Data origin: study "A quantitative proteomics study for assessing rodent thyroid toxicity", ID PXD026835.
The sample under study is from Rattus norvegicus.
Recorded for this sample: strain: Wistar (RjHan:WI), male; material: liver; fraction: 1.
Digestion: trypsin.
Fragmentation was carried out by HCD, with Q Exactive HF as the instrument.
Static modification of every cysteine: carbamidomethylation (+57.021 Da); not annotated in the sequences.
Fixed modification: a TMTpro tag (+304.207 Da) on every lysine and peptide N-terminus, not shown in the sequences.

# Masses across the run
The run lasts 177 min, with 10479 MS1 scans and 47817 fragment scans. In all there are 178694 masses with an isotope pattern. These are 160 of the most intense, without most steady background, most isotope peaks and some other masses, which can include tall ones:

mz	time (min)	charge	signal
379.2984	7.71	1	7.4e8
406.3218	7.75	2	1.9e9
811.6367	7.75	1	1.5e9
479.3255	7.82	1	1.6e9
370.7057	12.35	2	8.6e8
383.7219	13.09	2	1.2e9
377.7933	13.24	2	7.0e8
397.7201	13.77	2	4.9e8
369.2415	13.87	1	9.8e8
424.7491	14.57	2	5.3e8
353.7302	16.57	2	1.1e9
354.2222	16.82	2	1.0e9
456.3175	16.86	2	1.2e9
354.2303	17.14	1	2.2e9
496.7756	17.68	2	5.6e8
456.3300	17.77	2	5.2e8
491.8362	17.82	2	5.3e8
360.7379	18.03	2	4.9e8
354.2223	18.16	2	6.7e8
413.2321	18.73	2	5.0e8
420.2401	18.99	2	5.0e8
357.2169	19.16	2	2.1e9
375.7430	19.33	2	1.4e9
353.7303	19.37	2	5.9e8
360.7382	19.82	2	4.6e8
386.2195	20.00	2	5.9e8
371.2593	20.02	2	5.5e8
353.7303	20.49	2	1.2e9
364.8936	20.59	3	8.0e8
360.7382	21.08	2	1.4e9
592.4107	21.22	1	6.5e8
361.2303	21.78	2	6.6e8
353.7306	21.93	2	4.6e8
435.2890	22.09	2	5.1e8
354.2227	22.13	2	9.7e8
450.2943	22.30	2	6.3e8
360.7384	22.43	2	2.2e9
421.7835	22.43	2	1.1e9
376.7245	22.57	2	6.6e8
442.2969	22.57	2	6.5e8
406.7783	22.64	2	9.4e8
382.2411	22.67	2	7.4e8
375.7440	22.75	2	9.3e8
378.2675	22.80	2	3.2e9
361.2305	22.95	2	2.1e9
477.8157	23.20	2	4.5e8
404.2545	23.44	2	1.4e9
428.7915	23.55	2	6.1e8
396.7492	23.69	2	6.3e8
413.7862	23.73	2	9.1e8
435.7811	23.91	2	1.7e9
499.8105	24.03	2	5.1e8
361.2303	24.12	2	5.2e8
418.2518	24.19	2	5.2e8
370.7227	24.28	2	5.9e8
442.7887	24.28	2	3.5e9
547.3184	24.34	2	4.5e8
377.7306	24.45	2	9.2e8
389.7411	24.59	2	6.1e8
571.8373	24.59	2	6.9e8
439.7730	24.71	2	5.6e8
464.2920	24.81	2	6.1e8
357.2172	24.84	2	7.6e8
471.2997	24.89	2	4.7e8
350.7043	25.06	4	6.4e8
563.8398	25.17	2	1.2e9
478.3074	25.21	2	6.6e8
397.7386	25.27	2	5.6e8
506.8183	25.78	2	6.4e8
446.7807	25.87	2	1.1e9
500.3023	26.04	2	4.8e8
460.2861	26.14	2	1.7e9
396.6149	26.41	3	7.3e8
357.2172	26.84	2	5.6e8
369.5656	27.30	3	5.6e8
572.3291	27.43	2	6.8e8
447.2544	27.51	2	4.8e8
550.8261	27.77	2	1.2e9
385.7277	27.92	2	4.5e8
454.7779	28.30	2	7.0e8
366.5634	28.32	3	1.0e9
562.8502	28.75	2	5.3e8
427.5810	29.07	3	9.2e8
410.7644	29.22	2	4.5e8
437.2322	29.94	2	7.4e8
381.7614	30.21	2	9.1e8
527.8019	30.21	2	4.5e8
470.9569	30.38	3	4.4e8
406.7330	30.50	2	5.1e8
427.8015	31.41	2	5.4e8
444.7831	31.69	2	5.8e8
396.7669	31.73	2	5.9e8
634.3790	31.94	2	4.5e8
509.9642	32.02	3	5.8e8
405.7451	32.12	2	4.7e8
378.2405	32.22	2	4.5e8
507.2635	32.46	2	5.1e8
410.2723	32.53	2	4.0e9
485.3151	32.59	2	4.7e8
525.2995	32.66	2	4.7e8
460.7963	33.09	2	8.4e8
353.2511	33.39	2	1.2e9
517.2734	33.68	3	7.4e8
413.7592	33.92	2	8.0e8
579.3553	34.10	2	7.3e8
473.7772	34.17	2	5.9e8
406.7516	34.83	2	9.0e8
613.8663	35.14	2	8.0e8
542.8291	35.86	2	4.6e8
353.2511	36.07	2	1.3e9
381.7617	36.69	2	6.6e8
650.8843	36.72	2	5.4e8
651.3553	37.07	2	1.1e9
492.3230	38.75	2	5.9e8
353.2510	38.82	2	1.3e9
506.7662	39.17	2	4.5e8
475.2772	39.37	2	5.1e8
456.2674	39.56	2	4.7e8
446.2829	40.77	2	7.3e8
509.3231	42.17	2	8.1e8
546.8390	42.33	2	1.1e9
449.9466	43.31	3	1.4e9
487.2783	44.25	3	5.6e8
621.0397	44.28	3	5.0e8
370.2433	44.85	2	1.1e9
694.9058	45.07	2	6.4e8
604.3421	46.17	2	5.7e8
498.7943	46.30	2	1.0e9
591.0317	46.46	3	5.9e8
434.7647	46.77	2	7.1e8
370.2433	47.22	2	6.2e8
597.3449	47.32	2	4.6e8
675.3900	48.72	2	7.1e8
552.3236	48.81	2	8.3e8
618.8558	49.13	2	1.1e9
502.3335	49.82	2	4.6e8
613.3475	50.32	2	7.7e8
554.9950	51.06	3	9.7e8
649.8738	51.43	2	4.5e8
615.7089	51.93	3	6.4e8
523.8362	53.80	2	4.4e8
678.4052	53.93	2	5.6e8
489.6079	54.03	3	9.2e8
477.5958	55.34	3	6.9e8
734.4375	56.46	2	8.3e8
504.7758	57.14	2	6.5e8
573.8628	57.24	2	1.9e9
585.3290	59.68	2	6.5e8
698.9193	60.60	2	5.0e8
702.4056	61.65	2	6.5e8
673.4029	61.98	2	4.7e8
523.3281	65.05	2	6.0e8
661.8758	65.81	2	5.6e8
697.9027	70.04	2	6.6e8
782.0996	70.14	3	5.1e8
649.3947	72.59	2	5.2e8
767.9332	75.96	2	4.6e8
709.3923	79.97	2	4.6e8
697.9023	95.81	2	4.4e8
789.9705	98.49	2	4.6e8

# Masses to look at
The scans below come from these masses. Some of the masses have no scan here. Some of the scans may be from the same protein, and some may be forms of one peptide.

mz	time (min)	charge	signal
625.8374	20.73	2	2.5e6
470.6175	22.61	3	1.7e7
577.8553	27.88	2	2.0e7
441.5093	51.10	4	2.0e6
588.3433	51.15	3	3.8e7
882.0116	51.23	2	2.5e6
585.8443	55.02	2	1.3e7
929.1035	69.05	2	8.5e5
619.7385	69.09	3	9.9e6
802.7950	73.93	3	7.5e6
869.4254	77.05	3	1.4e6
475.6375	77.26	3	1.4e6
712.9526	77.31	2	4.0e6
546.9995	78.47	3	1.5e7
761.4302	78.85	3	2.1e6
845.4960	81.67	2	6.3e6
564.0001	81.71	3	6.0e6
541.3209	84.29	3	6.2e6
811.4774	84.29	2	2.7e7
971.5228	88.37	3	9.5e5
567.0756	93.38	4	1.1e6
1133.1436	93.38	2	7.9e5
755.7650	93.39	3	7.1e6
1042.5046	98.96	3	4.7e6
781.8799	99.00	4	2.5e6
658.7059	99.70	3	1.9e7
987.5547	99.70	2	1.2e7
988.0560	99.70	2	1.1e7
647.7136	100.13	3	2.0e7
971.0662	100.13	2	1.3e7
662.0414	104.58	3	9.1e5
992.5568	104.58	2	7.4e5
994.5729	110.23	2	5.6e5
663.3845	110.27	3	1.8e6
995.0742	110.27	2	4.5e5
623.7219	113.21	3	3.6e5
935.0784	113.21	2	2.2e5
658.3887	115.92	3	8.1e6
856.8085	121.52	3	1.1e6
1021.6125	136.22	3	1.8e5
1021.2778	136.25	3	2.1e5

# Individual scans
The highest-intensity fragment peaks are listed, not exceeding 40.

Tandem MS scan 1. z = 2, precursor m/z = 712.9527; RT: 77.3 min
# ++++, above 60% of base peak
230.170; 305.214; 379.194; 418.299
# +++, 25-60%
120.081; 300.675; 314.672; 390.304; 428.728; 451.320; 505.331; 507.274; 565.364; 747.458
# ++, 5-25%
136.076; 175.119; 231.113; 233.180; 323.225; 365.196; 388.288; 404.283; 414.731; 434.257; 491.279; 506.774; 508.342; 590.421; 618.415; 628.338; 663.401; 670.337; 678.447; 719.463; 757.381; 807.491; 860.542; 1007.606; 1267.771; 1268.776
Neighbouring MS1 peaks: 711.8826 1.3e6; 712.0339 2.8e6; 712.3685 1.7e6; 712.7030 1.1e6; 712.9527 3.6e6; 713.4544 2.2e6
ID: LSLELGGK, secure, 99%
Fragment assignments: 305.214 = intact tag, 418.299 = b1, 451.320 = y1, 747.458 = b4, 565.364 = y3, 505.331 = b2, 390.304 = a1, 678.447 = y4, 618.415 = b3, 508.342 = y2, 1007.606 = y7, 860.542 = b5, 807.491 = y5, 719.463 = a4, 590.421 = a3

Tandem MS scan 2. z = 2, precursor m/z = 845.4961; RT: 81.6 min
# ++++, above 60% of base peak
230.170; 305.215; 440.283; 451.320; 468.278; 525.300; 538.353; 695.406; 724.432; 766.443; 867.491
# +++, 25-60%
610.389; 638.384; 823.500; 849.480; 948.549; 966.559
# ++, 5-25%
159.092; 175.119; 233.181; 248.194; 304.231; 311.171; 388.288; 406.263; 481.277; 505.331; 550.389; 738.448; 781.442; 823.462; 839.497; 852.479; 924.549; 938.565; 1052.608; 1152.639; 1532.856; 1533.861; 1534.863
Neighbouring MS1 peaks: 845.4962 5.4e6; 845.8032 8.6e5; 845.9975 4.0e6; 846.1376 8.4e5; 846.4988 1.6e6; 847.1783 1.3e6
ID: YGLGATVWSK, secure, 99%
Fragment assignments: 468.278 = b1, 451.320 = y1, 538.353 = y2, 305.215 = intact tag, 525.300 = b2, 867.491 = b6, 724.432 = y3, 766.443 = b5, 440.283 = a1, 695.406 = b4, 638.384 = b3, 849.480 = b6-18, 610.389 = a3, 966.559 = b7, 823.500 = y4, 948.549 = b7-18, 738.448 = a5, 159.092 = W immonium, 938.565 = a7, 924.549 = y5, 1052.608 = y7, 839.497 = a6, 1152.639 = b8

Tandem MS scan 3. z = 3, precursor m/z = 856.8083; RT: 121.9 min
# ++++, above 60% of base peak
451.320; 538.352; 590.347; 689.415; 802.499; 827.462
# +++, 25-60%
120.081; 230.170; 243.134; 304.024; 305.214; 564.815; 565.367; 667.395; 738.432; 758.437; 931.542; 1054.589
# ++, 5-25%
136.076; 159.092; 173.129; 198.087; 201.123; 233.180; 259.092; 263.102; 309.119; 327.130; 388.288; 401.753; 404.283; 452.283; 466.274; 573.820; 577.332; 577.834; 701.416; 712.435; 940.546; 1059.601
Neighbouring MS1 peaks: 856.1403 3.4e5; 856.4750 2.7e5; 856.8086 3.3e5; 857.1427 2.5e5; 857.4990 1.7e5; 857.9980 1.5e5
ID: VADVLEQSLEELAQAESK selected as M+1, secure, 99%
Fragment assignments: 689.415 = b4, 451.320 = y1, 538.352 = y2, 802.499 = b5, 590.347 = b3, 931.542 = b6, 667.395 = y3, 305.214 = intact tag, 243.134 = int LE, 738.432 = y4, 404.283 = b1, 1059.601 = b7, 259.092 = int EE, 201.123 = int SL, 173.129 = int SL-28

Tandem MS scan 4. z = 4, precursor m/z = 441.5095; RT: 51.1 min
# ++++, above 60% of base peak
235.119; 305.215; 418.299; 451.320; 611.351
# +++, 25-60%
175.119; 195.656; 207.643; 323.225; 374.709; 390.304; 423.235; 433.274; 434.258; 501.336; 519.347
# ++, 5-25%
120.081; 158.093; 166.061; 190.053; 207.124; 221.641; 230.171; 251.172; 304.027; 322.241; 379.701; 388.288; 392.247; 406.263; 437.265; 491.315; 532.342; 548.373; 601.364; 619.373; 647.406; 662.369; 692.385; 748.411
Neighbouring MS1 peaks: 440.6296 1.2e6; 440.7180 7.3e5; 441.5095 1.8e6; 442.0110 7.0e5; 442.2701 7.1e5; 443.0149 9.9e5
ID: ITQLSAPHCK, secure, 99%
Fragment assignments: 305.215 = intact tag, 418.299 = b1, 451.320 = y1, 611.351 = y2, 374.709 = y3^2, 390.304 = a1, 501.336 = b2-18, 423.235 = y4^2, 519.347 = b2, 647.406 = b3, 748.411 = y3

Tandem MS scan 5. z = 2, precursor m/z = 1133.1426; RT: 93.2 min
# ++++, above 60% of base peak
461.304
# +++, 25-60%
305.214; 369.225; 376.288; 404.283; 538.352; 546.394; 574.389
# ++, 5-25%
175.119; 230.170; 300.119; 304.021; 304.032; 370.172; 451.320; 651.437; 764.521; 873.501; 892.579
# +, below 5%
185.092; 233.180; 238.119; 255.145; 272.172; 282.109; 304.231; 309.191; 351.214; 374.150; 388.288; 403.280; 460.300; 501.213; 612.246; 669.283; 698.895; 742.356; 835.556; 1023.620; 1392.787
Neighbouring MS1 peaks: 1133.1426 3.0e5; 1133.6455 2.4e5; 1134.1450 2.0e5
ID: VGIPSDPSANMGALISK, secure, 99%
Fragment assignments: 461.304 = b2, 574.389 = b3, 404.283 = b1, 546.394 = a3, 538.352 = y2, 376.288 = a1, 305.214 = intact tag, 873.501 = b6, 451.320 = y1, 651.437 = y3, 892.579 = y6, 300.119 = int PSD, 764.521 = y4, 370.172 = int PSAN, 1392.787 = y11, 1023.620 = y7, 835.556 = y5, 501.213 = int PSANM, 282.109 = int PSD-18, 374.150 = int ANMG, 185.092 = int PS

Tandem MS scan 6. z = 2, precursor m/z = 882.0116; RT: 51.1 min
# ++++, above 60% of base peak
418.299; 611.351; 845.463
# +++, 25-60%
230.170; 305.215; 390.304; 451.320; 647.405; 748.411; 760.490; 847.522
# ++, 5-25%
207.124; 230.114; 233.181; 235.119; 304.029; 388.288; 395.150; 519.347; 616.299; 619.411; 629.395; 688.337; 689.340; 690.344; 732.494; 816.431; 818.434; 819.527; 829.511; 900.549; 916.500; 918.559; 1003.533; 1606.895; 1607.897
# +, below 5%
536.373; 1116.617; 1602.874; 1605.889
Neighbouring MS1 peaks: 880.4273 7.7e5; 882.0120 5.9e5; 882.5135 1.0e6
The same neutral mass as scan 4, at another charge and at about the same time. Shared peaks include that scan's b1, b2, b3, y1, y2 and y3.
ID: ITQLSAPHCK, secure, 99%
Fragment assignments: 845.463 = y4, 418.299 = b1, 611.351 = y2, 647.405 = b3, 390.304 = a1, 305.215 = intact tag, 847.522 = b5, 451.320 = y1, 748.411 = y3, 760.490 = b4, 519.347 = b2, 900.549 = b6-18, 235.119 = int PH, 829.511 = b5-18, 918.559 = b6, 1003.533 = y6, 732.494 = a4, 629.395 = b3-18, 395.150 = int PHC, 619.411 = a3, 916.500 = y5, 230.114 = int TQ, 207.124 = int PH-28, 819.527 = a5, 1116.617 = y7

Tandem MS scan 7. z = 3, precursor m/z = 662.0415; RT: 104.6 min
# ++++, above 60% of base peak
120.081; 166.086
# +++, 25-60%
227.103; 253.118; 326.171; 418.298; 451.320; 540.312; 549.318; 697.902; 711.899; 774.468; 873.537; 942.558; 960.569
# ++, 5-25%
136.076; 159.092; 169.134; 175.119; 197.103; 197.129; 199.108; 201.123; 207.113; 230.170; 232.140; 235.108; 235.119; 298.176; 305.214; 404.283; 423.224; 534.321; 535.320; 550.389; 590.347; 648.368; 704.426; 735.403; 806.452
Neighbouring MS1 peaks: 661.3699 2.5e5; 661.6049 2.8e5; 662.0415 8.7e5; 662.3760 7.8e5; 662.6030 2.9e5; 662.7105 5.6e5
ID: VGEALVSHPEVPVISF, secure, 99%
Fragment assignments: 120.081 = F immonium, 166.086 = y1, 253.118 = y2, 774.468 = b5, 960.569 = b7, 227.103 = int PE, 873.537 = b6, 711.899 = b11^2, 326.171 = int PEV, 942.558 = b7-18, 540.312 = b8-18^2, 549.318 = b8^2, 590.347 = b3, 197.129 = int VP, 404.283 = b1, 305.214 = intact tag, 169.134 = int VP-28, 201.123 = int IS, 235.108 = y2-18, 423.224 = int PEVP, 235.119 = int HP, 199.108 = int PE-28

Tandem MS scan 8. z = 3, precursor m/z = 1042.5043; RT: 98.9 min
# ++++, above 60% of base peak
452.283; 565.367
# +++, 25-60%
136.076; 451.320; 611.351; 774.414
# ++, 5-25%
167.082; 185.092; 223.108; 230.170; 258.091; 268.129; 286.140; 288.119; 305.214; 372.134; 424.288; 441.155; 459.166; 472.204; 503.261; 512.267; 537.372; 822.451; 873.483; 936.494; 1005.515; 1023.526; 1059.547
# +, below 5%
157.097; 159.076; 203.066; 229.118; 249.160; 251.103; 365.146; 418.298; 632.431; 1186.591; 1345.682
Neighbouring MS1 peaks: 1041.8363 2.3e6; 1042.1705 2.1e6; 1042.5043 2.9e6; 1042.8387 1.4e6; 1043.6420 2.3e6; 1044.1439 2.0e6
ID: FLPCNSYIDSYDPSTGEVYCK selected as M+2, secure, 99%
Fragment assignments: 565.367 = b2, 452.283 = b1, 136.076 = Y immonium, 774.414 = y3, 611.351 = y2, 451.320 = y1, 424.288 = a1, 305.214 = intact tag, 873.483 = y4, 537.372 = a2, 822.451 = b4, 472.204 = int PSTGE, 268.129 = int PST-18, 1005.515 = b6-18, 258.091 = int PC, 372.134 = int PCN, 167.082 = int PS-18, 288.119 = int TGE, 1023.526 = b6, 185.092 = int PS, 223.108 = int SY-28, 1059.547 = y6, 459.166 = int PCNS, 286.140 = int PST, 936.494 = b5, 229.118 = int ID, 365.146 = int NSY, 1186.591 = b7, 251.103 = int SY, 203.066 = int DS, 157.097 = int PS-28, 159.076 = int TG

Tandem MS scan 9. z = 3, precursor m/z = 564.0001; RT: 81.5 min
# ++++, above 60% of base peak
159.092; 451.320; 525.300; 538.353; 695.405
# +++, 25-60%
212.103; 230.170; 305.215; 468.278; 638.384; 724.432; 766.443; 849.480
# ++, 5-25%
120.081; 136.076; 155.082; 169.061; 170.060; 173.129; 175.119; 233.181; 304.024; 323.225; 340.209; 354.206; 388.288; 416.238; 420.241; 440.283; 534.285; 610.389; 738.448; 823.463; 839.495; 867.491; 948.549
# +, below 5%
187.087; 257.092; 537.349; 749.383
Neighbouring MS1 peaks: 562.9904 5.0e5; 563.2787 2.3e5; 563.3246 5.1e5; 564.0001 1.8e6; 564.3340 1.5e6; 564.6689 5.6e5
Same neutral mass as scan 2, at another charge and at about the same time. Shared peaks include that scan's b2, b3, b4, b5, b6, y1, y2 and y3.
ID: YGLGATVWSK, secure, 99%
Fragment assignments: 159.092 = W immonium, 538.353 = y2, 695.405 = b4, 451.320 = y1, 525.300 = b2, 638.384 = b3, 849.480 = b6-18, 766.443 = b5, 724.432 = y3, 468.278 = b1, 305.215 = intact tag, 867.491 = b6, 610.389 = a3, 738.448 = a5, 440.283 = a1, 354.206 = y3-17^2, 136.076 = Y immonium, 839.495 = a6, 948.549 = b7-18

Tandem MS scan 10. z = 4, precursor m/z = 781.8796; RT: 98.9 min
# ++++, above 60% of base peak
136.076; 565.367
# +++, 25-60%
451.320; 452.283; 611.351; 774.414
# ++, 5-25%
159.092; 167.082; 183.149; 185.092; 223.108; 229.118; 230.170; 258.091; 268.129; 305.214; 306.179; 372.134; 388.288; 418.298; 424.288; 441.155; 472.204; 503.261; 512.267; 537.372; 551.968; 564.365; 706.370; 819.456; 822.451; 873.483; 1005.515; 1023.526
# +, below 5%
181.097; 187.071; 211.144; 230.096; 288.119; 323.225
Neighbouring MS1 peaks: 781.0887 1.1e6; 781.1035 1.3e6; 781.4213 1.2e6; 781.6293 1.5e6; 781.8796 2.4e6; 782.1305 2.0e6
ID: FLPCNSYIDSYDPSTGEVYCK selected as M+1, probable, 90%
Fragment assignments: 565.367 = b2, 136.076 = Y immonium, 452.283 = b1, 451.320 = y1, 611.351 = y2, 774.414 = y3, 305.214 = intact tag, 822.451 = b4, 183.149 = int LP-28, 1005.515 = b6-18, 372.134 = int PCN, 537.372 = a2, 472.204 = int PSTGE, 424.288 = a1, 258.091 = int PC, 167.082 = int PS-18, 873.483 = y4, 1023.526 = b6, 185.092 = int PS, 306.179 = y2^2, 229.118 = int ID, 288.119 = int TGE, 211.144 = int LP, 230.096 = int PC-28, 187.071 = int GE

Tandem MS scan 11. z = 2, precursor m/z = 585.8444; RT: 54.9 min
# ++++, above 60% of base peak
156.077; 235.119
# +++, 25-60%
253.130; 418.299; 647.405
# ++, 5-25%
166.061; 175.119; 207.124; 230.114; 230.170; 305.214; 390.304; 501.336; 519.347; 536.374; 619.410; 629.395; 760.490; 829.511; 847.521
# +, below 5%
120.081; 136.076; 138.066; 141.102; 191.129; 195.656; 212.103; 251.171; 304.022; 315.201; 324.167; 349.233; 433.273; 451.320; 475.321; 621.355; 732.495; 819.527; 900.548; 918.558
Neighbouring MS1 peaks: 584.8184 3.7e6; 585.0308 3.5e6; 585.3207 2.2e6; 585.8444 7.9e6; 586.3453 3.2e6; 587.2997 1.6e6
Compared with scan 6, this peptide measures about 592.33 Da lighter. Shared peaks include that scan's b1, b2, b3, b4, b5 and b6. Moved by the same mass: that scan's y3 to 156.077 (y1 here), y4 to 253.130 (y2 here), y5 to 324.167 (y3 here).
ID: ITQLSAPH, secure, 99%
Fragment assignments: 156.077 = y1, 235.119 = y2-18, 253.130 = y2, 647.405 = b3, 418.299 = b1, 519.347 = b2, 390.304 = a1, 760.490 = b4, 305.214 = intact tag, 829.511 = b5-18, 847.521 = b5, 501.336 = b2-18, 629.395 = b3-18, 230.114 = int TQ, 619.410 = a3, 732.495 = a4, 819.527 = a5, 212.103 = int TQ-18, 900.548 = b6-18, 324.167 = y3, 138.066 = y1-18, 918.558 = b6

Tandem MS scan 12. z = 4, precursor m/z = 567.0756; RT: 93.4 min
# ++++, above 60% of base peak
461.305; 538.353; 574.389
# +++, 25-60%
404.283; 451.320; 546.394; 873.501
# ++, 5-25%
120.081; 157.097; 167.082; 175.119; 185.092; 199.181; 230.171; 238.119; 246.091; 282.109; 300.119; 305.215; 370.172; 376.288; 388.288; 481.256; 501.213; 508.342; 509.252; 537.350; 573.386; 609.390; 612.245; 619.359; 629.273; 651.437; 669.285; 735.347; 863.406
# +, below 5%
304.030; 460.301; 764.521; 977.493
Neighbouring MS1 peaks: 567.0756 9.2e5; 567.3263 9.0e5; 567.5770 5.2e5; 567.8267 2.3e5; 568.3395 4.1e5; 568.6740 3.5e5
The same neutral mass as scan 5, at another charge and at about the same time. Shared peaks include scan 5's b1, b2, b3, b6, y1, y2, y3 and y4.
ID: VGIPSDPSANMGALISK, secure, 99%
Fragment assignments: 538.353 = y2, 574.389 = b3, 461.305 = b2, 451.320 = y1, 546.394 = a3, 404.283 = b1, 873.501 = b6, 651.437 = y3, 300.119 = int PSD, 282.109 = int PSD-18, 305.215 = intact tag, 370.172 = int PSAN, 376.288 = a1, 167.082 = int PS-18, 185.092 = int PS, 246.091 = int NM, 157.097 = int PS-28, 501.213 = int PSANM, 764.521 = y4

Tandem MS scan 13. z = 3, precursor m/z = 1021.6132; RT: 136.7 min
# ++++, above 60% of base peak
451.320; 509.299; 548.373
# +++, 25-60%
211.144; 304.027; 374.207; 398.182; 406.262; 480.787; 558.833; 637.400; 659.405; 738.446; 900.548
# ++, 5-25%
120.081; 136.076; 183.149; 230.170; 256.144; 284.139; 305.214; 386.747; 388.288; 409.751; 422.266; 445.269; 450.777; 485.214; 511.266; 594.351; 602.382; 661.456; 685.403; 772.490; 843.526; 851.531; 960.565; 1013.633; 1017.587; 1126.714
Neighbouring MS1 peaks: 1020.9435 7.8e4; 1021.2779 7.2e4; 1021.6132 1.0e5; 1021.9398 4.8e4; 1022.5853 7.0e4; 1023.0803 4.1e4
ID: TPVGIAGLISPWNLPLYLLTWK selected as M+2, secure, 98%
Fragment assignments: 451.320 = y1, 406.262 = b1, 659.405 = b4, 637.400 = y2, 900.548 = b7, 374.207 = int PLY, 738.446 = y3, 398.182 = int PWN, 1013.633 = b8, 772.490 = b5, 305.214 = intact tag, 843.526 = b6, 1126.714 = b9, 136.076 = Y immonium, 511.266 = int PWNL, 485.214 = int SPWN, 851.531 = y4, 602.382 = b3

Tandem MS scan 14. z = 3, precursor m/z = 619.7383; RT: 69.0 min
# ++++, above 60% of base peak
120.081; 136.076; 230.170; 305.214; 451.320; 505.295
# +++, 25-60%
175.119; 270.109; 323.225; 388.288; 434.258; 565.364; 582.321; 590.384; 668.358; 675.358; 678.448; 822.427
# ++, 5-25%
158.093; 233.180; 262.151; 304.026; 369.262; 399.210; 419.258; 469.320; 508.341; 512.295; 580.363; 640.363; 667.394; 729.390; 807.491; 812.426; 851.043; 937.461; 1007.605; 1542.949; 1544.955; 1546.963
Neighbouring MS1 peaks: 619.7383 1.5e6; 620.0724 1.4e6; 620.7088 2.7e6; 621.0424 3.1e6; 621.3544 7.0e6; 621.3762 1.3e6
Against scan 1, the neutral mass is about 432.30 Da heavier. Recurring here: scan 1's y1, y2, y3, y4, y5 and y7.
ID: KLSLELGGK, secure, 99%
Fragment assignments: 451.320 = y1, 305.214 = intact tag, 565.364 = y3, 678.448 = y4, 590.384 = b5^2, 469.320 = b3^2, 508.341 = y2, 807.491 = y5, 1007.605 = y7, 369.262 = b1^2

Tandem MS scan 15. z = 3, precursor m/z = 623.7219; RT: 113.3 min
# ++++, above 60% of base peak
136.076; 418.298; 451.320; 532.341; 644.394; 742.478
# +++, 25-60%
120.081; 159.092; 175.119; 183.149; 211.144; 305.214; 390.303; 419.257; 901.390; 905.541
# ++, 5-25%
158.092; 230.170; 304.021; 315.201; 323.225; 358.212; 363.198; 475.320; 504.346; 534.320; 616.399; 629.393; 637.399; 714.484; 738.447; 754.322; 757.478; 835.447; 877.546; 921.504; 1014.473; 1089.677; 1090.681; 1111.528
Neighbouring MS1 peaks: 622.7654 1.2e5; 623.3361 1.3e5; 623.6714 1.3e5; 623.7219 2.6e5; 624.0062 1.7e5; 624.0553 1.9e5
ID: NLPLYLLTWK, secure, 99%
Fragment assignments: 136.076 = Y immonium, 742.478 = b4, 451.320 = y1, 532.341 = b2, 305.214 = intact tag, 419.257 = b1, 159.092 = W immonium, 905.541 = b5, 637.399 = y2, 738.447 = y3, 714.484 = a4, 504.346 = a2, 629.393 = b3, 877.546 = a5

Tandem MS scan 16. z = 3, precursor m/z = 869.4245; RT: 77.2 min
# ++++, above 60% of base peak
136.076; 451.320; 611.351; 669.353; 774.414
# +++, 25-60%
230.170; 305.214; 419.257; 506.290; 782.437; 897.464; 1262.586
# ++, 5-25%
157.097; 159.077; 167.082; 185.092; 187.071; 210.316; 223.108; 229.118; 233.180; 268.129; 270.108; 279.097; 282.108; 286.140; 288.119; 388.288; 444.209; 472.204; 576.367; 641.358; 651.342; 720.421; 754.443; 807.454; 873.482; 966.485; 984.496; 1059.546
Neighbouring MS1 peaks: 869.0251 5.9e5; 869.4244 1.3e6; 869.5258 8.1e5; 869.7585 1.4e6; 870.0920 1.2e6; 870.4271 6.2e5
ID: NSYIDSYDPSTGEVYCK, secure, 99%
Fragment assignments: 451.320 = y1, 136.076 = Y immonium, 611.351 = y2, 669.353 = b3, 774.414 = y3, 897.464 = b5, 506.290 = b2, 782.437 = b4, 1262.586 = b8, 419.257 = b1, 305.214 = intact tag, 268.129 = int PST-18, 873.482 = y4, 641.358 = a3, 288.119 = int TGE, 167.082 = int PS-18, 472.204 = int PSTGE, 185.092 = int PS, 984.496 = b6, 966.485 = b6-18, 159.077 = int TG, 286.140 = int PST, 187.071 = int GE, 651.342 = b3-18, 157.097 = int PS-28, 229.118 = int ID, 754.443 = a4, 270.108 = int TGE-18, 279.097 = int YD, 1059.546 = y6

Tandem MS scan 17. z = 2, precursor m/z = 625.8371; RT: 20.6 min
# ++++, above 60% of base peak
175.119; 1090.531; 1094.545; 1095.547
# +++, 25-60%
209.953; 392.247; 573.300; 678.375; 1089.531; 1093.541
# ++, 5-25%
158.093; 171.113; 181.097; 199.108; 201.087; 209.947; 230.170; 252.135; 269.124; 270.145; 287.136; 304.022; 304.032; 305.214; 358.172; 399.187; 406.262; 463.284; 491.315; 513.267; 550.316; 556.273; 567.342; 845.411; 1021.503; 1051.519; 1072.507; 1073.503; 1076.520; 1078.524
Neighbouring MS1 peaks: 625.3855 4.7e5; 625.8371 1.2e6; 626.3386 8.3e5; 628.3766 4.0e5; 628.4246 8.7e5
ID: TGSQPTAER, secure, 99%
Fragment assignments: 175.119 = y1, 678.375 = b4, 573.300 = y5, 550.316 = b3, 556.273 = y5-17, 305.214 = intact tag, 158.093 = y1-17, 463.284 = b2, 845.411 = y8, 399.187 = int PTAE, 252.135 = int PTA-18, 406.262 = b1, 287.136 = y2-17, 270.145 = int PTA, 358.172 = y3-17

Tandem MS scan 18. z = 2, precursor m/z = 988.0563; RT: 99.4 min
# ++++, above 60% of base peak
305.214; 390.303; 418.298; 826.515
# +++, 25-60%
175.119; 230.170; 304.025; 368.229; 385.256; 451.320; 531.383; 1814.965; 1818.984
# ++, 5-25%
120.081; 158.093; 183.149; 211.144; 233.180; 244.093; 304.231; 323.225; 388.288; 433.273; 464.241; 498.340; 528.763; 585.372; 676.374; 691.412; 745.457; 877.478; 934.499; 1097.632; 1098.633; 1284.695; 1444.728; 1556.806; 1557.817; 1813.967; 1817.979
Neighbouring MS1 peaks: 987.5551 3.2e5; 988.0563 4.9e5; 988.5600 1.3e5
ID: ILCGEGVDQLSLPLR selected as M+1, secure, 99%
Fragment assignments: 418.298 = b1, 305.214 = intact tag, 390.303 = a1, 826.515 = y7, 175.119 = y1, 368.229 = y3-17, 531.383 = b2, 385.256 = y3, 183.149 = int LP-28, 1098.633 = y10 13C, 1557.817 = y14 13C, 211.144 = int LP, 1097.632 = y10, 691.412 = b3, 877.478 = b5, 934.499 = b6, 498.340 = y4, 244.093 = int DQ, 585.372 = y5, 1556.806 = y14, 158.093 = y1-17

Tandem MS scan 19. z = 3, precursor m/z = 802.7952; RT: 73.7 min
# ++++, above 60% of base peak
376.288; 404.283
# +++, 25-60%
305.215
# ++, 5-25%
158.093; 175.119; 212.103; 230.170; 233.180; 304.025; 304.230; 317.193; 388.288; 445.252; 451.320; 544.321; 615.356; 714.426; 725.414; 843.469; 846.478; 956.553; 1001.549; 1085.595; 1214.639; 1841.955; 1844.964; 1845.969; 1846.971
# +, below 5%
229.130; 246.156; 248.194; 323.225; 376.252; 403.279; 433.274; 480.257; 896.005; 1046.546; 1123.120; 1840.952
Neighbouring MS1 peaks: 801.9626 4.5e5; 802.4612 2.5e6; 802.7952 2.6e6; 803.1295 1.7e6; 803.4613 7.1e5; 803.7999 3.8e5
ID: VPNSGKEEIEVAVQAAR selected as M+1, secure, 99%
Fragment assignments: 404.283 = b1, 376.288 = a1, 305.215 = intact tag, 1001.549 = y16^2, 175.119 = y1, 714.426 = y7, 956.553 = y9, 843.469 = y8, 615.356 = y6, 1085.595 = y10, 1214.639 = y11, 445.252 = y4, 725.414 = b8^2, 212.103 = int PN, 544.321 = y5, 158.093 = y1-17, 846.478 = b10^2, 317.193 = y3, 896.005 = b11^2, 229.130 = y2-17, 246.156 = y2

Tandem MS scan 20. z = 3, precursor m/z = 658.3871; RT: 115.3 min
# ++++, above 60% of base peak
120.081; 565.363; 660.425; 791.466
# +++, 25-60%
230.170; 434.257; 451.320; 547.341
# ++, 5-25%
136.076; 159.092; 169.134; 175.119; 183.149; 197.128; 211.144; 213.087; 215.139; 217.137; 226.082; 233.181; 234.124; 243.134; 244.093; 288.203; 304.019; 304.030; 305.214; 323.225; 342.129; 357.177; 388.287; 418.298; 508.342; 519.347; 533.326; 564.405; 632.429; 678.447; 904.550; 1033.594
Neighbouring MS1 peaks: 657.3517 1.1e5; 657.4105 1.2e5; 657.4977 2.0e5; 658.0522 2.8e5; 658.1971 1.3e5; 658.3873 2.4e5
ID: ELLMLENFIGGK selected as M+1, secure, 99%
Fragment assignments: 120.081 = F immonium, 660.425 = b3, 791.466 = b4, 565.363 = y3, 451.320 = y1, 547.341 = b2, 434.257 = b1, 305.214 = intact tag, 508.342 = y2, 243.134 = int LE, 678.447 = y4, 1033.594 = b6, 904.550 = b5, 226.082 = int EN-18, 357.177 = int LEN, 215.139 = int LE-28, 244.093 = int EN, 632.429 = a3, 519.347 = a2

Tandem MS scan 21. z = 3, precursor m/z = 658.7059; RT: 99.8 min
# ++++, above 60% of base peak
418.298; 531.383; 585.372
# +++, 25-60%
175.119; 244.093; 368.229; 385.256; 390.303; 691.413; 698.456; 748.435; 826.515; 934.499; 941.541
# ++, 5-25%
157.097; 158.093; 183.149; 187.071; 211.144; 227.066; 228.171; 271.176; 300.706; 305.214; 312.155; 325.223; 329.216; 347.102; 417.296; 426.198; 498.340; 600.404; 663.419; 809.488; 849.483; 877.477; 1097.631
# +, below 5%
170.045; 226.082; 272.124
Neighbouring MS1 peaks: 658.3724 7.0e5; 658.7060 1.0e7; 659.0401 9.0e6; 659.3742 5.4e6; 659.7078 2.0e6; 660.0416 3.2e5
ID: ILCGEGVDQLSLPLR, secure, 99%
Fragment assignments: 418.298 = b1, 585.372 = y5, 531.383 = b2, 385.256 = y3, 368.229 = y3-17, 934.499 = b6, 175.119 = y1, 941.541 = y8, 691.413 = b3, 698.456 = y6, 244.093 = int DQ, 390.303 = a1, 826.515 = y7, 748.435 = b4, 877.477 = b5, 187.071 = int GE, 498.340 = y4, 183.149 = int LP-28, 809.488 = y7-17, 211.144 = int LP, 305.214 = intact tag, 663.419 = a3, 271.176 = y2-17, 1097.631 = y10, 157.097 = int GV, 849.483 = a5, 347.102 = int CGE, 158.093 = y1-17, 272.124 = int GVD

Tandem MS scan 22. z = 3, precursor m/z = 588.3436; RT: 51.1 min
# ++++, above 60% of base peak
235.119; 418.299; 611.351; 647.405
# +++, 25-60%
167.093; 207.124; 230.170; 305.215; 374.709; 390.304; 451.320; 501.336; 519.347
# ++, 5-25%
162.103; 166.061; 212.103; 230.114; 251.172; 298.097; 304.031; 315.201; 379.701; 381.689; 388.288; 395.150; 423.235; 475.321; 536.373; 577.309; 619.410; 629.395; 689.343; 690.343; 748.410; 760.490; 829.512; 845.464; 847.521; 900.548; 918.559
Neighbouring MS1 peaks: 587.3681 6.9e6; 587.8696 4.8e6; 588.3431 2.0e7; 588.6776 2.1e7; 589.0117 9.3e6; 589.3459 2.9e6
The same neutral mass as scan 4, in a different charge state and at about the same time. Shared peaks include scan 4's b1, b2, b3, y1, y2, y3, y3^2 and y4^2.
ID: ITQLSAPHCK, secure, 99%
Fragment assignments: 611.351 = y2, 647.405 = b3, 418.299 = b1, 235.119 = int PH, 451.320 = y1, 374.709 = y3^2, 305.215 = intact tag, 519.347 = b2, 207.124 = int PH-28, 390.304 = a1, 501.336 = b2-18, 845.464 = y4, 748.410 = y3, 829.512 = b5-18, 760.490 = b4, 847.521 = b5, 230.114 = int TQ, 298.097 = int HC, 629.395 = b3-18, 918.559 = b6, 900.548 = b6-18, 423.235 = y4^2, 619.410 = a3, 395.150 = int PHC, 212.103 = int TQ-18

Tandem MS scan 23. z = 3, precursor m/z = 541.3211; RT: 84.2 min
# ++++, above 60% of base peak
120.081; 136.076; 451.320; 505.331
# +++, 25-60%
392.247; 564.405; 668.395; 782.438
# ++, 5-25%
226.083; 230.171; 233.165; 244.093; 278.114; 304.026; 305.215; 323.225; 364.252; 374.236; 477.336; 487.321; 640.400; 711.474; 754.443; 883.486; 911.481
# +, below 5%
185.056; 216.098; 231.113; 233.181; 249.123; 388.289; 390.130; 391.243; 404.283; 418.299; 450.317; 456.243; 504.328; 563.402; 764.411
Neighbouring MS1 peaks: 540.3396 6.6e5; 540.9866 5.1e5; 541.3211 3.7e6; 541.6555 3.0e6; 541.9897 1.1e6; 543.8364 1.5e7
ID: SIYNEFLK, secure, 99%
Fragment assignments: 120.081 = F immonium, 451.320 = y1, 136.076 = Y immonium, 505.331 = b2, 392.247 = b1, 564.405 = y2, 668.395 = b3, 782.438 = b4, 911.481 = b5, 477.336 = a2, 305.215 = intact tag, 487.321 = b2-18, 226.083 = int NE-18, 640.400 = a3, 278.114 = int YN, 711.474 = y3, 244.093 = int NE, 883.486 = a5, 364.252 = a1, 754.443 = a4, 216.098 = int NE-28

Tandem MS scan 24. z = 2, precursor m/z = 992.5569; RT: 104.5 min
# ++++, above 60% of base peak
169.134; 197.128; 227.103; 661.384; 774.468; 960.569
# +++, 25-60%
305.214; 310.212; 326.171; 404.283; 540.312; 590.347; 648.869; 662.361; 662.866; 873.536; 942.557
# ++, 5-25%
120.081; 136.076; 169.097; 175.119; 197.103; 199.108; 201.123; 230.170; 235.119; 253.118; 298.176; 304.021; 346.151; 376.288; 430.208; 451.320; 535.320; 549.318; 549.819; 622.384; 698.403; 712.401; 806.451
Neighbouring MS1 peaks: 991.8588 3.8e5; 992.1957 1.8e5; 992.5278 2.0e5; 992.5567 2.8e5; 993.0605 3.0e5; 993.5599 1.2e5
The same neutral mass as scan 7, in a different charge state and at about the same time. Shared peaks include that scan's b1, b3, b5, b6, b7, b8^2 and y2.
ID: VGEALVSHPEVPVISF, secure, 99%
Fragment assignments: 197.128 = int VP, 774.468 = b5, 661.384 = b4, 227.103 = int PE, 960.569 = b7, 169.134 = int VP-28, 873.536 = b6, 404.283 = b1, 942.557 = b7-18, 326.171 = int PEV, 590.347 = b3, 305.214 = intact tag, 540.312 = b8-18^2, 662.361 = b10^2, 310.212 = int PVI, 376.288 = a1, 199.108 = int PE-28, 201.123 = int IS, 120.081 = F immonium, 235.119 = int HP, 549.819 = b8^2 13C, 253.118 = y2, 549.318 = b8^2

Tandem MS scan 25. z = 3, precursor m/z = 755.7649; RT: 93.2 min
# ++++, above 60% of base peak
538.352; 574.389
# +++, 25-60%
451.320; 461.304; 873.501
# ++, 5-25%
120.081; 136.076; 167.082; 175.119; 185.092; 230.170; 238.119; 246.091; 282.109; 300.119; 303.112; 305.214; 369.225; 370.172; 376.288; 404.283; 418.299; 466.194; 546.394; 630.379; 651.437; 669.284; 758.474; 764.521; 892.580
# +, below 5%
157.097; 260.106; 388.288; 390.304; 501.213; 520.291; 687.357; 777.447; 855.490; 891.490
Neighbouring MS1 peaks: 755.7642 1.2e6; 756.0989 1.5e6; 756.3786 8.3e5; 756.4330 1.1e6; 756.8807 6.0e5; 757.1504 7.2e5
Same neutral mass as scan 12, at another charge and at about the same time. The peaks in common include scan 12's b1, b2, b3, b6, y1, y2, y3 and y4.
ID: VGIPSDPSANMGALISK, secure, 99%
Fragment assignments: 574.389 = b3, 538.352 = y2, 873.501 = b6, 461.304 = b2, 451.320 = y1, 404.283 = b1, 651.437 = y3, 546.394 = a3, 370.172 = int PSAN, 305.214 = intact tag, 300.119 = int PSD, 282.109 = int PSD-18, 167.082 = int PS-18, 246.091 = int NM, 185.092 = int PS, 764.521 = y4, 376.288 = a1, 758.474 = b5, 892.580 = y6, 303.112 = int NMG, 260.106 = int MGA, 501.213 = int PSANM, 157.097 = int PS-28, 855.490 = b6-18

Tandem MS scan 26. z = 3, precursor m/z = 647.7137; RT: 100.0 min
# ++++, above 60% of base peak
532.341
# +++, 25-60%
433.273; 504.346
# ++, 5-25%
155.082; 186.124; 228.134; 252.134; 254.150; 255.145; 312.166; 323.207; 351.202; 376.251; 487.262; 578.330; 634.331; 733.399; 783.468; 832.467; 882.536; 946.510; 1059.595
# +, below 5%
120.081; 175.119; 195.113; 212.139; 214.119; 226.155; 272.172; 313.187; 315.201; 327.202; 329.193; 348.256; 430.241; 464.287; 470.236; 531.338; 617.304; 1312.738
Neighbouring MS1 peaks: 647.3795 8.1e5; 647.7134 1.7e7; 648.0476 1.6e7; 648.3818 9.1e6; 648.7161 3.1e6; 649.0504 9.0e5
ID: AGVPPGVINVVFGTGPR, secure, 99%
Fragment assignments: 532.341 = b3, 433.273 = b2, 504.346 = a3, 733.399 = y7, 252.134 = int PPG, 634.331 = y6, 946.510 = y9, 783.468 = b6, 351.202 = int GVPP, 376.251 = b1, 312.166 = y3-17, 487.262 = y5, 228.134 = int IN, 832.467 = y8, 255.145 = y2-17, 882.536 = b7, 155.082 = int PG, 186.124 = int NV-28, 1059.595 = y10, 578.330 = int PPGVIN, 254.150 = int GVP, 214.119 = int NV, 329.193 = y3, 120.081 = F immonium, 175.119 = y1, 327.202 = int VIN, 464.287 = int PPGVI, 195.113 = int PP, 470.236 = y5-17, 430.241 = y4, 272.172 = y2, 348.256 = a1, 313.187 = int NVV, 617.304 = y6-17, 1312.738 = y13

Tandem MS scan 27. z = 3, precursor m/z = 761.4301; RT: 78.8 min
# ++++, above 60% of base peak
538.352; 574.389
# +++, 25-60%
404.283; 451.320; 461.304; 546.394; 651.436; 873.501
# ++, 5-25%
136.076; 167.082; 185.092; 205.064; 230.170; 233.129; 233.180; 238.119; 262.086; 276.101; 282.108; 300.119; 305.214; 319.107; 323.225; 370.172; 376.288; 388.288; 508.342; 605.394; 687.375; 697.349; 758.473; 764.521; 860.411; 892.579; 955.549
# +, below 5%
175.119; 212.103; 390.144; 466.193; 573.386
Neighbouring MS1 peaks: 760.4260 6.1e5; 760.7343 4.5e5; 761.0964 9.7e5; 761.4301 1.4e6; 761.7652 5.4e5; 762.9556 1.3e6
ID: VGIPSDPSANM(ox)GALISK selected as M+1, secure, 99%
Fragment assignments: 574.389 = b3, 538.352 = y2, 461.304 = b2, 873.501 = b6, 451.320 = y1, 546.394 = a3, 651.436 = y3, 404.283 = b1, 305.214 = intact tag, 764.521 = y4, 262.086 = int NM(ox), 300.119 = int PSD, 376.288 = a1, 282.108 = int PSD-18, 276.101 = int M(ox)GA, 167.082 = int PS-18, 370.172 = int PSAN, 319.107 = int NM(ox)G, 205.064 = int M(ox)G, 758.473 = b5, 185.092 = int PS, 892.579 = y6, 390.144 = int ANM(ox)G

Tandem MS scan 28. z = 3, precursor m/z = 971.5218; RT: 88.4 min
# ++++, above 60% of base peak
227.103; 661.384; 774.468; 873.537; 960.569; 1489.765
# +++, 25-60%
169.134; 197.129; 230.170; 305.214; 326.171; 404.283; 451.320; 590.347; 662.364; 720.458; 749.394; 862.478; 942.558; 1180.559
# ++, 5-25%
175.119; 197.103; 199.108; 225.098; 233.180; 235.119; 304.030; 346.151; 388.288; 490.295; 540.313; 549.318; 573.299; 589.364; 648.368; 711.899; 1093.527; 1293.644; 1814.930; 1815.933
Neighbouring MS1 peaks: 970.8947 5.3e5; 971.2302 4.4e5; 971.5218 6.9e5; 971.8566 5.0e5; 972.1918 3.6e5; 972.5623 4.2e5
ID: VGEALVSHPEVPVISFTGSQPTAER selected as M+1, secure, 99%
Fragment assignments: 774.468 = b5, 661.384 = b4, 227.103 = int PE, 873.537 = b6, 1489.765 = y14, 960.569 = b7, 942.558 = b7-18, 590.347 = b3, 662.364 = b10^2, 305.214 = intact tag, 404.283 = b1, 197.129 = int VP, 1180.559 = y11, 326.171 = int PEV, 169.134 = int VP-28, 199.108 = int PT, 175.119 = y1, 540.313 = b8-18^2, 197.103 = int SH-28, 549.318 = b8^2, 573.299 = y5, 1815.933 = y17 13C, 1293.644 = y12, 225.098 = int SH, 235.119 = int HP, 1814.930 = y17, 1093.527 = y10, 711.899 = b11^2

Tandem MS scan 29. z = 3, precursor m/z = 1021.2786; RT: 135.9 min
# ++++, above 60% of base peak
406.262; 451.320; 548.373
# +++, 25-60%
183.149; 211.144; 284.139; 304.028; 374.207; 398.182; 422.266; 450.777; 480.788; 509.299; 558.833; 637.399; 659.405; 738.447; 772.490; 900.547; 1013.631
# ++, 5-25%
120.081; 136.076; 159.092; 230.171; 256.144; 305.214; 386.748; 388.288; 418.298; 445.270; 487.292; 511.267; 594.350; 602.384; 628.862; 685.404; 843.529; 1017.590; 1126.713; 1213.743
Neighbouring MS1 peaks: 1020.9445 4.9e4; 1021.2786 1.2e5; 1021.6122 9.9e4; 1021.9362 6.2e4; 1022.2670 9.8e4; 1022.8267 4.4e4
ID: TPVGIAGLISPWNLPLYLLTWK selected as M+1, secure, 98%
Fragment assignments: 451.320 = y1, 406.262 = b1, 659.405 = b4, 637.399 = y2, 900.547 = b7, 398.182 = int PWN, 738.447 = y3, 211.144 = int LP, 1013.631 = b8, 374.207 = int PLY, 772.490 = b5, 183.149 = int LP-28, 284.139 = int PW, 159.092 = W immonium, 602.384 = b3, 305.214 = intact tag, 1126.713 = b9, 256.144 = int PW-28, 511.267 = int PWNL, 136.076 = Y immonium, 843.529 = b6, 487.292 = int LPLY, 1213.743 = b10

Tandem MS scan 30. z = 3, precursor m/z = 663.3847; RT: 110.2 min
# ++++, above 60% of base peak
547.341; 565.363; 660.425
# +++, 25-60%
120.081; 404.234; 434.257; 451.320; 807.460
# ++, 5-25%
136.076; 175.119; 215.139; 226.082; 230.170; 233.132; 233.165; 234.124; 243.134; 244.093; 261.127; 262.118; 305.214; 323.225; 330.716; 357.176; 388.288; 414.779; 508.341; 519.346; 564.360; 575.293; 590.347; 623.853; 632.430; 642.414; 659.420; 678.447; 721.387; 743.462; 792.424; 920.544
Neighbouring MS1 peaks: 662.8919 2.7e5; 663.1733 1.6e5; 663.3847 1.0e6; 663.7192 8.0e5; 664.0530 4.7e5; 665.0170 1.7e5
ID: ELLM(ox)LENFIGGK, secure, 99%
Fragment assignments: 660.425 = b3, 565.363 = y3, 547.341 = b2, 807.460 = b4, 120.081 = F immonium, 434.257 = b1, 451.320 = y1, 743.462 = b4-64, 678.447 = y4, 508.341 = y2, 305.214 = intact tag, 234.124 = int NF-28, 243.134 = int LE, 226.082 = int EN-18, 261.127 = int LM(ox), 262.118 = int NF, 632.430 = a3, 920.544 = b5, 519.346 = a2, 233.132 = int LM(ox)-28, 215.139 = int LE-28, 244.093 = int EN, 357.176 = int LEN, 642.414 = b3-18

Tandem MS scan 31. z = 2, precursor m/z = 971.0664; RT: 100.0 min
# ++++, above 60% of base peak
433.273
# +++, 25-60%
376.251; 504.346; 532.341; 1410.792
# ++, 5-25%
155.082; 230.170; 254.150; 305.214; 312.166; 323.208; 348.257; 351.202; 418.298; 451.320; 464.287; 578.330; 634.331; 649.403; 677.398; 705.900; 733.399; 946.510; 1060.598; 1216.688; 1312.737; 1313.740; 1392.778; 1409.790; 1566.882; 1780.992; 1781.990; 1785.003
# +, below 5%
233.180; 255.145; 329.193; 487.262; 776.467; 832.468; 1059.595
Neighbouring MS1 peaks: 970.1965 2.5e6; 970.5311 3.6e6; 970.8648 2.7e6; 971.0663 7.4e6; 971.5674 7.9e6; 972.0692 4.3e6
The same neutral mass as scan 26, at another charge and at about the same time. The peaks in common include scan 26's y3, y5, y6, y7, y8, y9, y10 and y13.
ID: AGVPPGVINVVFGTGPR, secure, 99%
Fragment assignments: 433.273 = b2, 504.346 = a3, 532.341 = b3, 376.251 = b1, 1409.790 = y14, 351.202 = int GVPP, 348.257 = a1, 305.214 = intact tag, 464.287 = int PPGVI, 578.330 = int PPGVIN, 254.150 = int GVP, 946.510 = y9, 733.399 = y7, 634.331 = y6, 312.166 = y3-17, 155.082 = int PG, 1060.598 = y10 13C, 1312.737 = y13, 487.262 = y5, 255.145 = y2-17, 1059.595 = y10, 329.193 = y3, 832.468 = y8

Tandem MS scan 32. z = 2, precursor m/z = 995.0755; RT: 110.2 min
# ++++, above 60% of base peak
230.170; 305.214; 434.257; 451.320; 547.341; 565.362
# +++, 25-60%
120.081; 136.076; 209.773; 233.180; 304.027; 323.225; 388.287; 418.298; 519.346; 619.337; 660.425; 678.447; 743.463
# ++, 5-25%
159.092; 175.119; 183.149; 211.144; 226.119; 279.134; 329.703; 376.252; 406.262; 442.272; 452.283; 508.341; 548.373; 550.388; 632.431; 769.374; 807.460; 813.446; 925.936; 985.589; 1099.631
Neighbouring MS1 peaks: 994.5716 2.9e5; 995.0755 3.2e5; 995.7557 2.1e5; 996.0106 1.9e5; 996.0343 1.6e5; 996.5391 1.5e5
ID: ELLM(ox)LENFIGGK selected as M+1, secure, 99%
Fragment assignments: 434.257 = b1, 451.320 = y1, 565.362 = y3, 305.214 = intact tag, 547.341 = b2, 660.425 = b3, 743.463 = b4-64, 120.081 = F immonium, 678.447 = y4, 519.346 = a2, 406.262 = a1, 508.341 = y2, 632.431 = a3, 1099.631 = b7-64, 985.589 = b6-64, 807.460 = b4

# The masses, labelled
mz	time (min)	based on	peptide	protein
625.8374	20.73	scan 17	TGSQPTAER	Aldh8a1
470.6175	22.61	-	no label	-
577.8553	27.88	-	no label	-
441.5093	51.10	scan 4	ITQLSAPHCK	Aldh8a1
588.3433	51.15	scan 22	ITQLSAPHCK	Aldh8a1
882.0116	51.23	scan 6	ITQLSAPHCK	Aldh8a1
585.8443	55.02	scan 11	ITQLSAPH	Aldh8a1
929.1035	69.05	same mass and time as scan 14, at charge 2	KLSLELGGK	Aldh8a1
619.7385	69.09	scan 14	KLSLELGGK	Aldh8a1
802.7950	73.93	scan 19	VPNSGKEEIEVAVQAAR selected as M+1	Aldh8a1
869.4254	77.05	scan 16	NSYIDSYDPSTGEVYCK	Aldh8a1
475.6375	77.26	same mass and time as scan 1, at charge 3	LSLELGGK	Aldh8a1
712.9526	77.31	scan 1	LSLELGGK	Aldh8a1
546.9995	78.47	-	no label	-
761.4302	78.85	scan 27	VGIPSDPSANM(ox)GALISK selected as M+1	Aldh8a1
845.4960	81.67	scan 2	YGLGATVWSK	Aldh8a1
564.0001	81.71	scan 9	YGLGATVWSK	Aldh8a1
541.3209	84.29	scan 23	SIYNEFLK	Aldh8a1
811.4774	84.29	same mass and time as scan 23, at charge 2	SIYNEFLK	Aldh8a1
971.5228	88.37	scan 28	VGEALVSHPEVPVISFTGSQPTAER selected as M+1	Aldh8a1
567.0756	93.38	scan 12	VGIPSDPSANMGALISK	Aldh8a1
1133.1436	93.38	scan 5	VGIPSDPSANMGALISK	Aldh8a1
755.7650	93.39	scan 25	VGIPSDPSANMGALISK	Aldh8a1
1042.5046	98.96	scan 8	FLPCNSYIDSYDPSTGEVYCK selected as M+2	Aldh8a1
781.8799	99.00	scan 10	FLPCNSYIDSYDPSTGEVYCK selected as M+1	Aldh8a1
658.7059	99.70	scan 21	ILCGEGVDQLSLPLR	Aldh8a1
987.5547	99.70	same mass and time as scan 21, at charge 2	ILCGEGVDQLSLPLR	Aldh8a1
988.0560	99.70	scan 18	ILCGEGVDQLSLPLR selected as M+1	Aldh8a1
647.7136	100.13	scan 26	AGVPPGVINVVFGTGPR	Aldh8a1
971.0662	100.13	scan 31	AGVPPGVINVVFGTGPR	Aldh8a1
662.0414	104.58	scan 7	VGEALVSHPEVPVISF	Aldh8a1
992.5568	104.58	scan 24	VGEALVSHPEVPVISF	Aldh8a1
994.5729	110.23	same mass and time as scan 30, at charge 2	ELLM(ox)LENFIGGK	Aldh8a1
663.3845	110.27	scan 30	ELLM(ox)LENFIGGK	Aldh8a1
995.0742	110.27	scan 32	ELLM(ox)LENFIGGK selected as M+1	Aldh8a1
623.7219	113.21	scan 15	NLPLYLLTWK	Aldh8a1
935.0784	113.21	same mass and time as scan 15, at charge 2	NLPLYLLTWK	Aldh8a1
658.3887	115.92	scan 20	ELLMLENFIGGK selected as M+1	Aldh8a1
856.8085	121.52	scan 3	VADVLEQSLEELAQAESK selected as M+1	Aldh8a1
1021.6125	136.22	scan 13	TPVGIAGLISPWNLPLYLLTWK selected as M+2	Aldh8a1
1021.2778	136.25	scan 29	TPVGIAGLISPWNLPLYLLTWK selected as M+1	Aldh8a1

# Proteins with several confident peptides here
- Scans 1, 2, 3, 4, 5, 6, 7, 8, 9, 10, 11, 12, 13, 14, 15, 16, 17, 18, 19, 20, 21, 22, 23, 24, 25, 26, 27, 28, 29, 30, 31 and 32: 19 peptides of 2-aminomuconic semialdehyde dehydrogenase (Aldh8a1, D3ZXY4). These scans cover residues 6-55, 76-93, 143-164, 197-257, 298-305, 316-332, 352-366 and 417-426 of its 487 residues.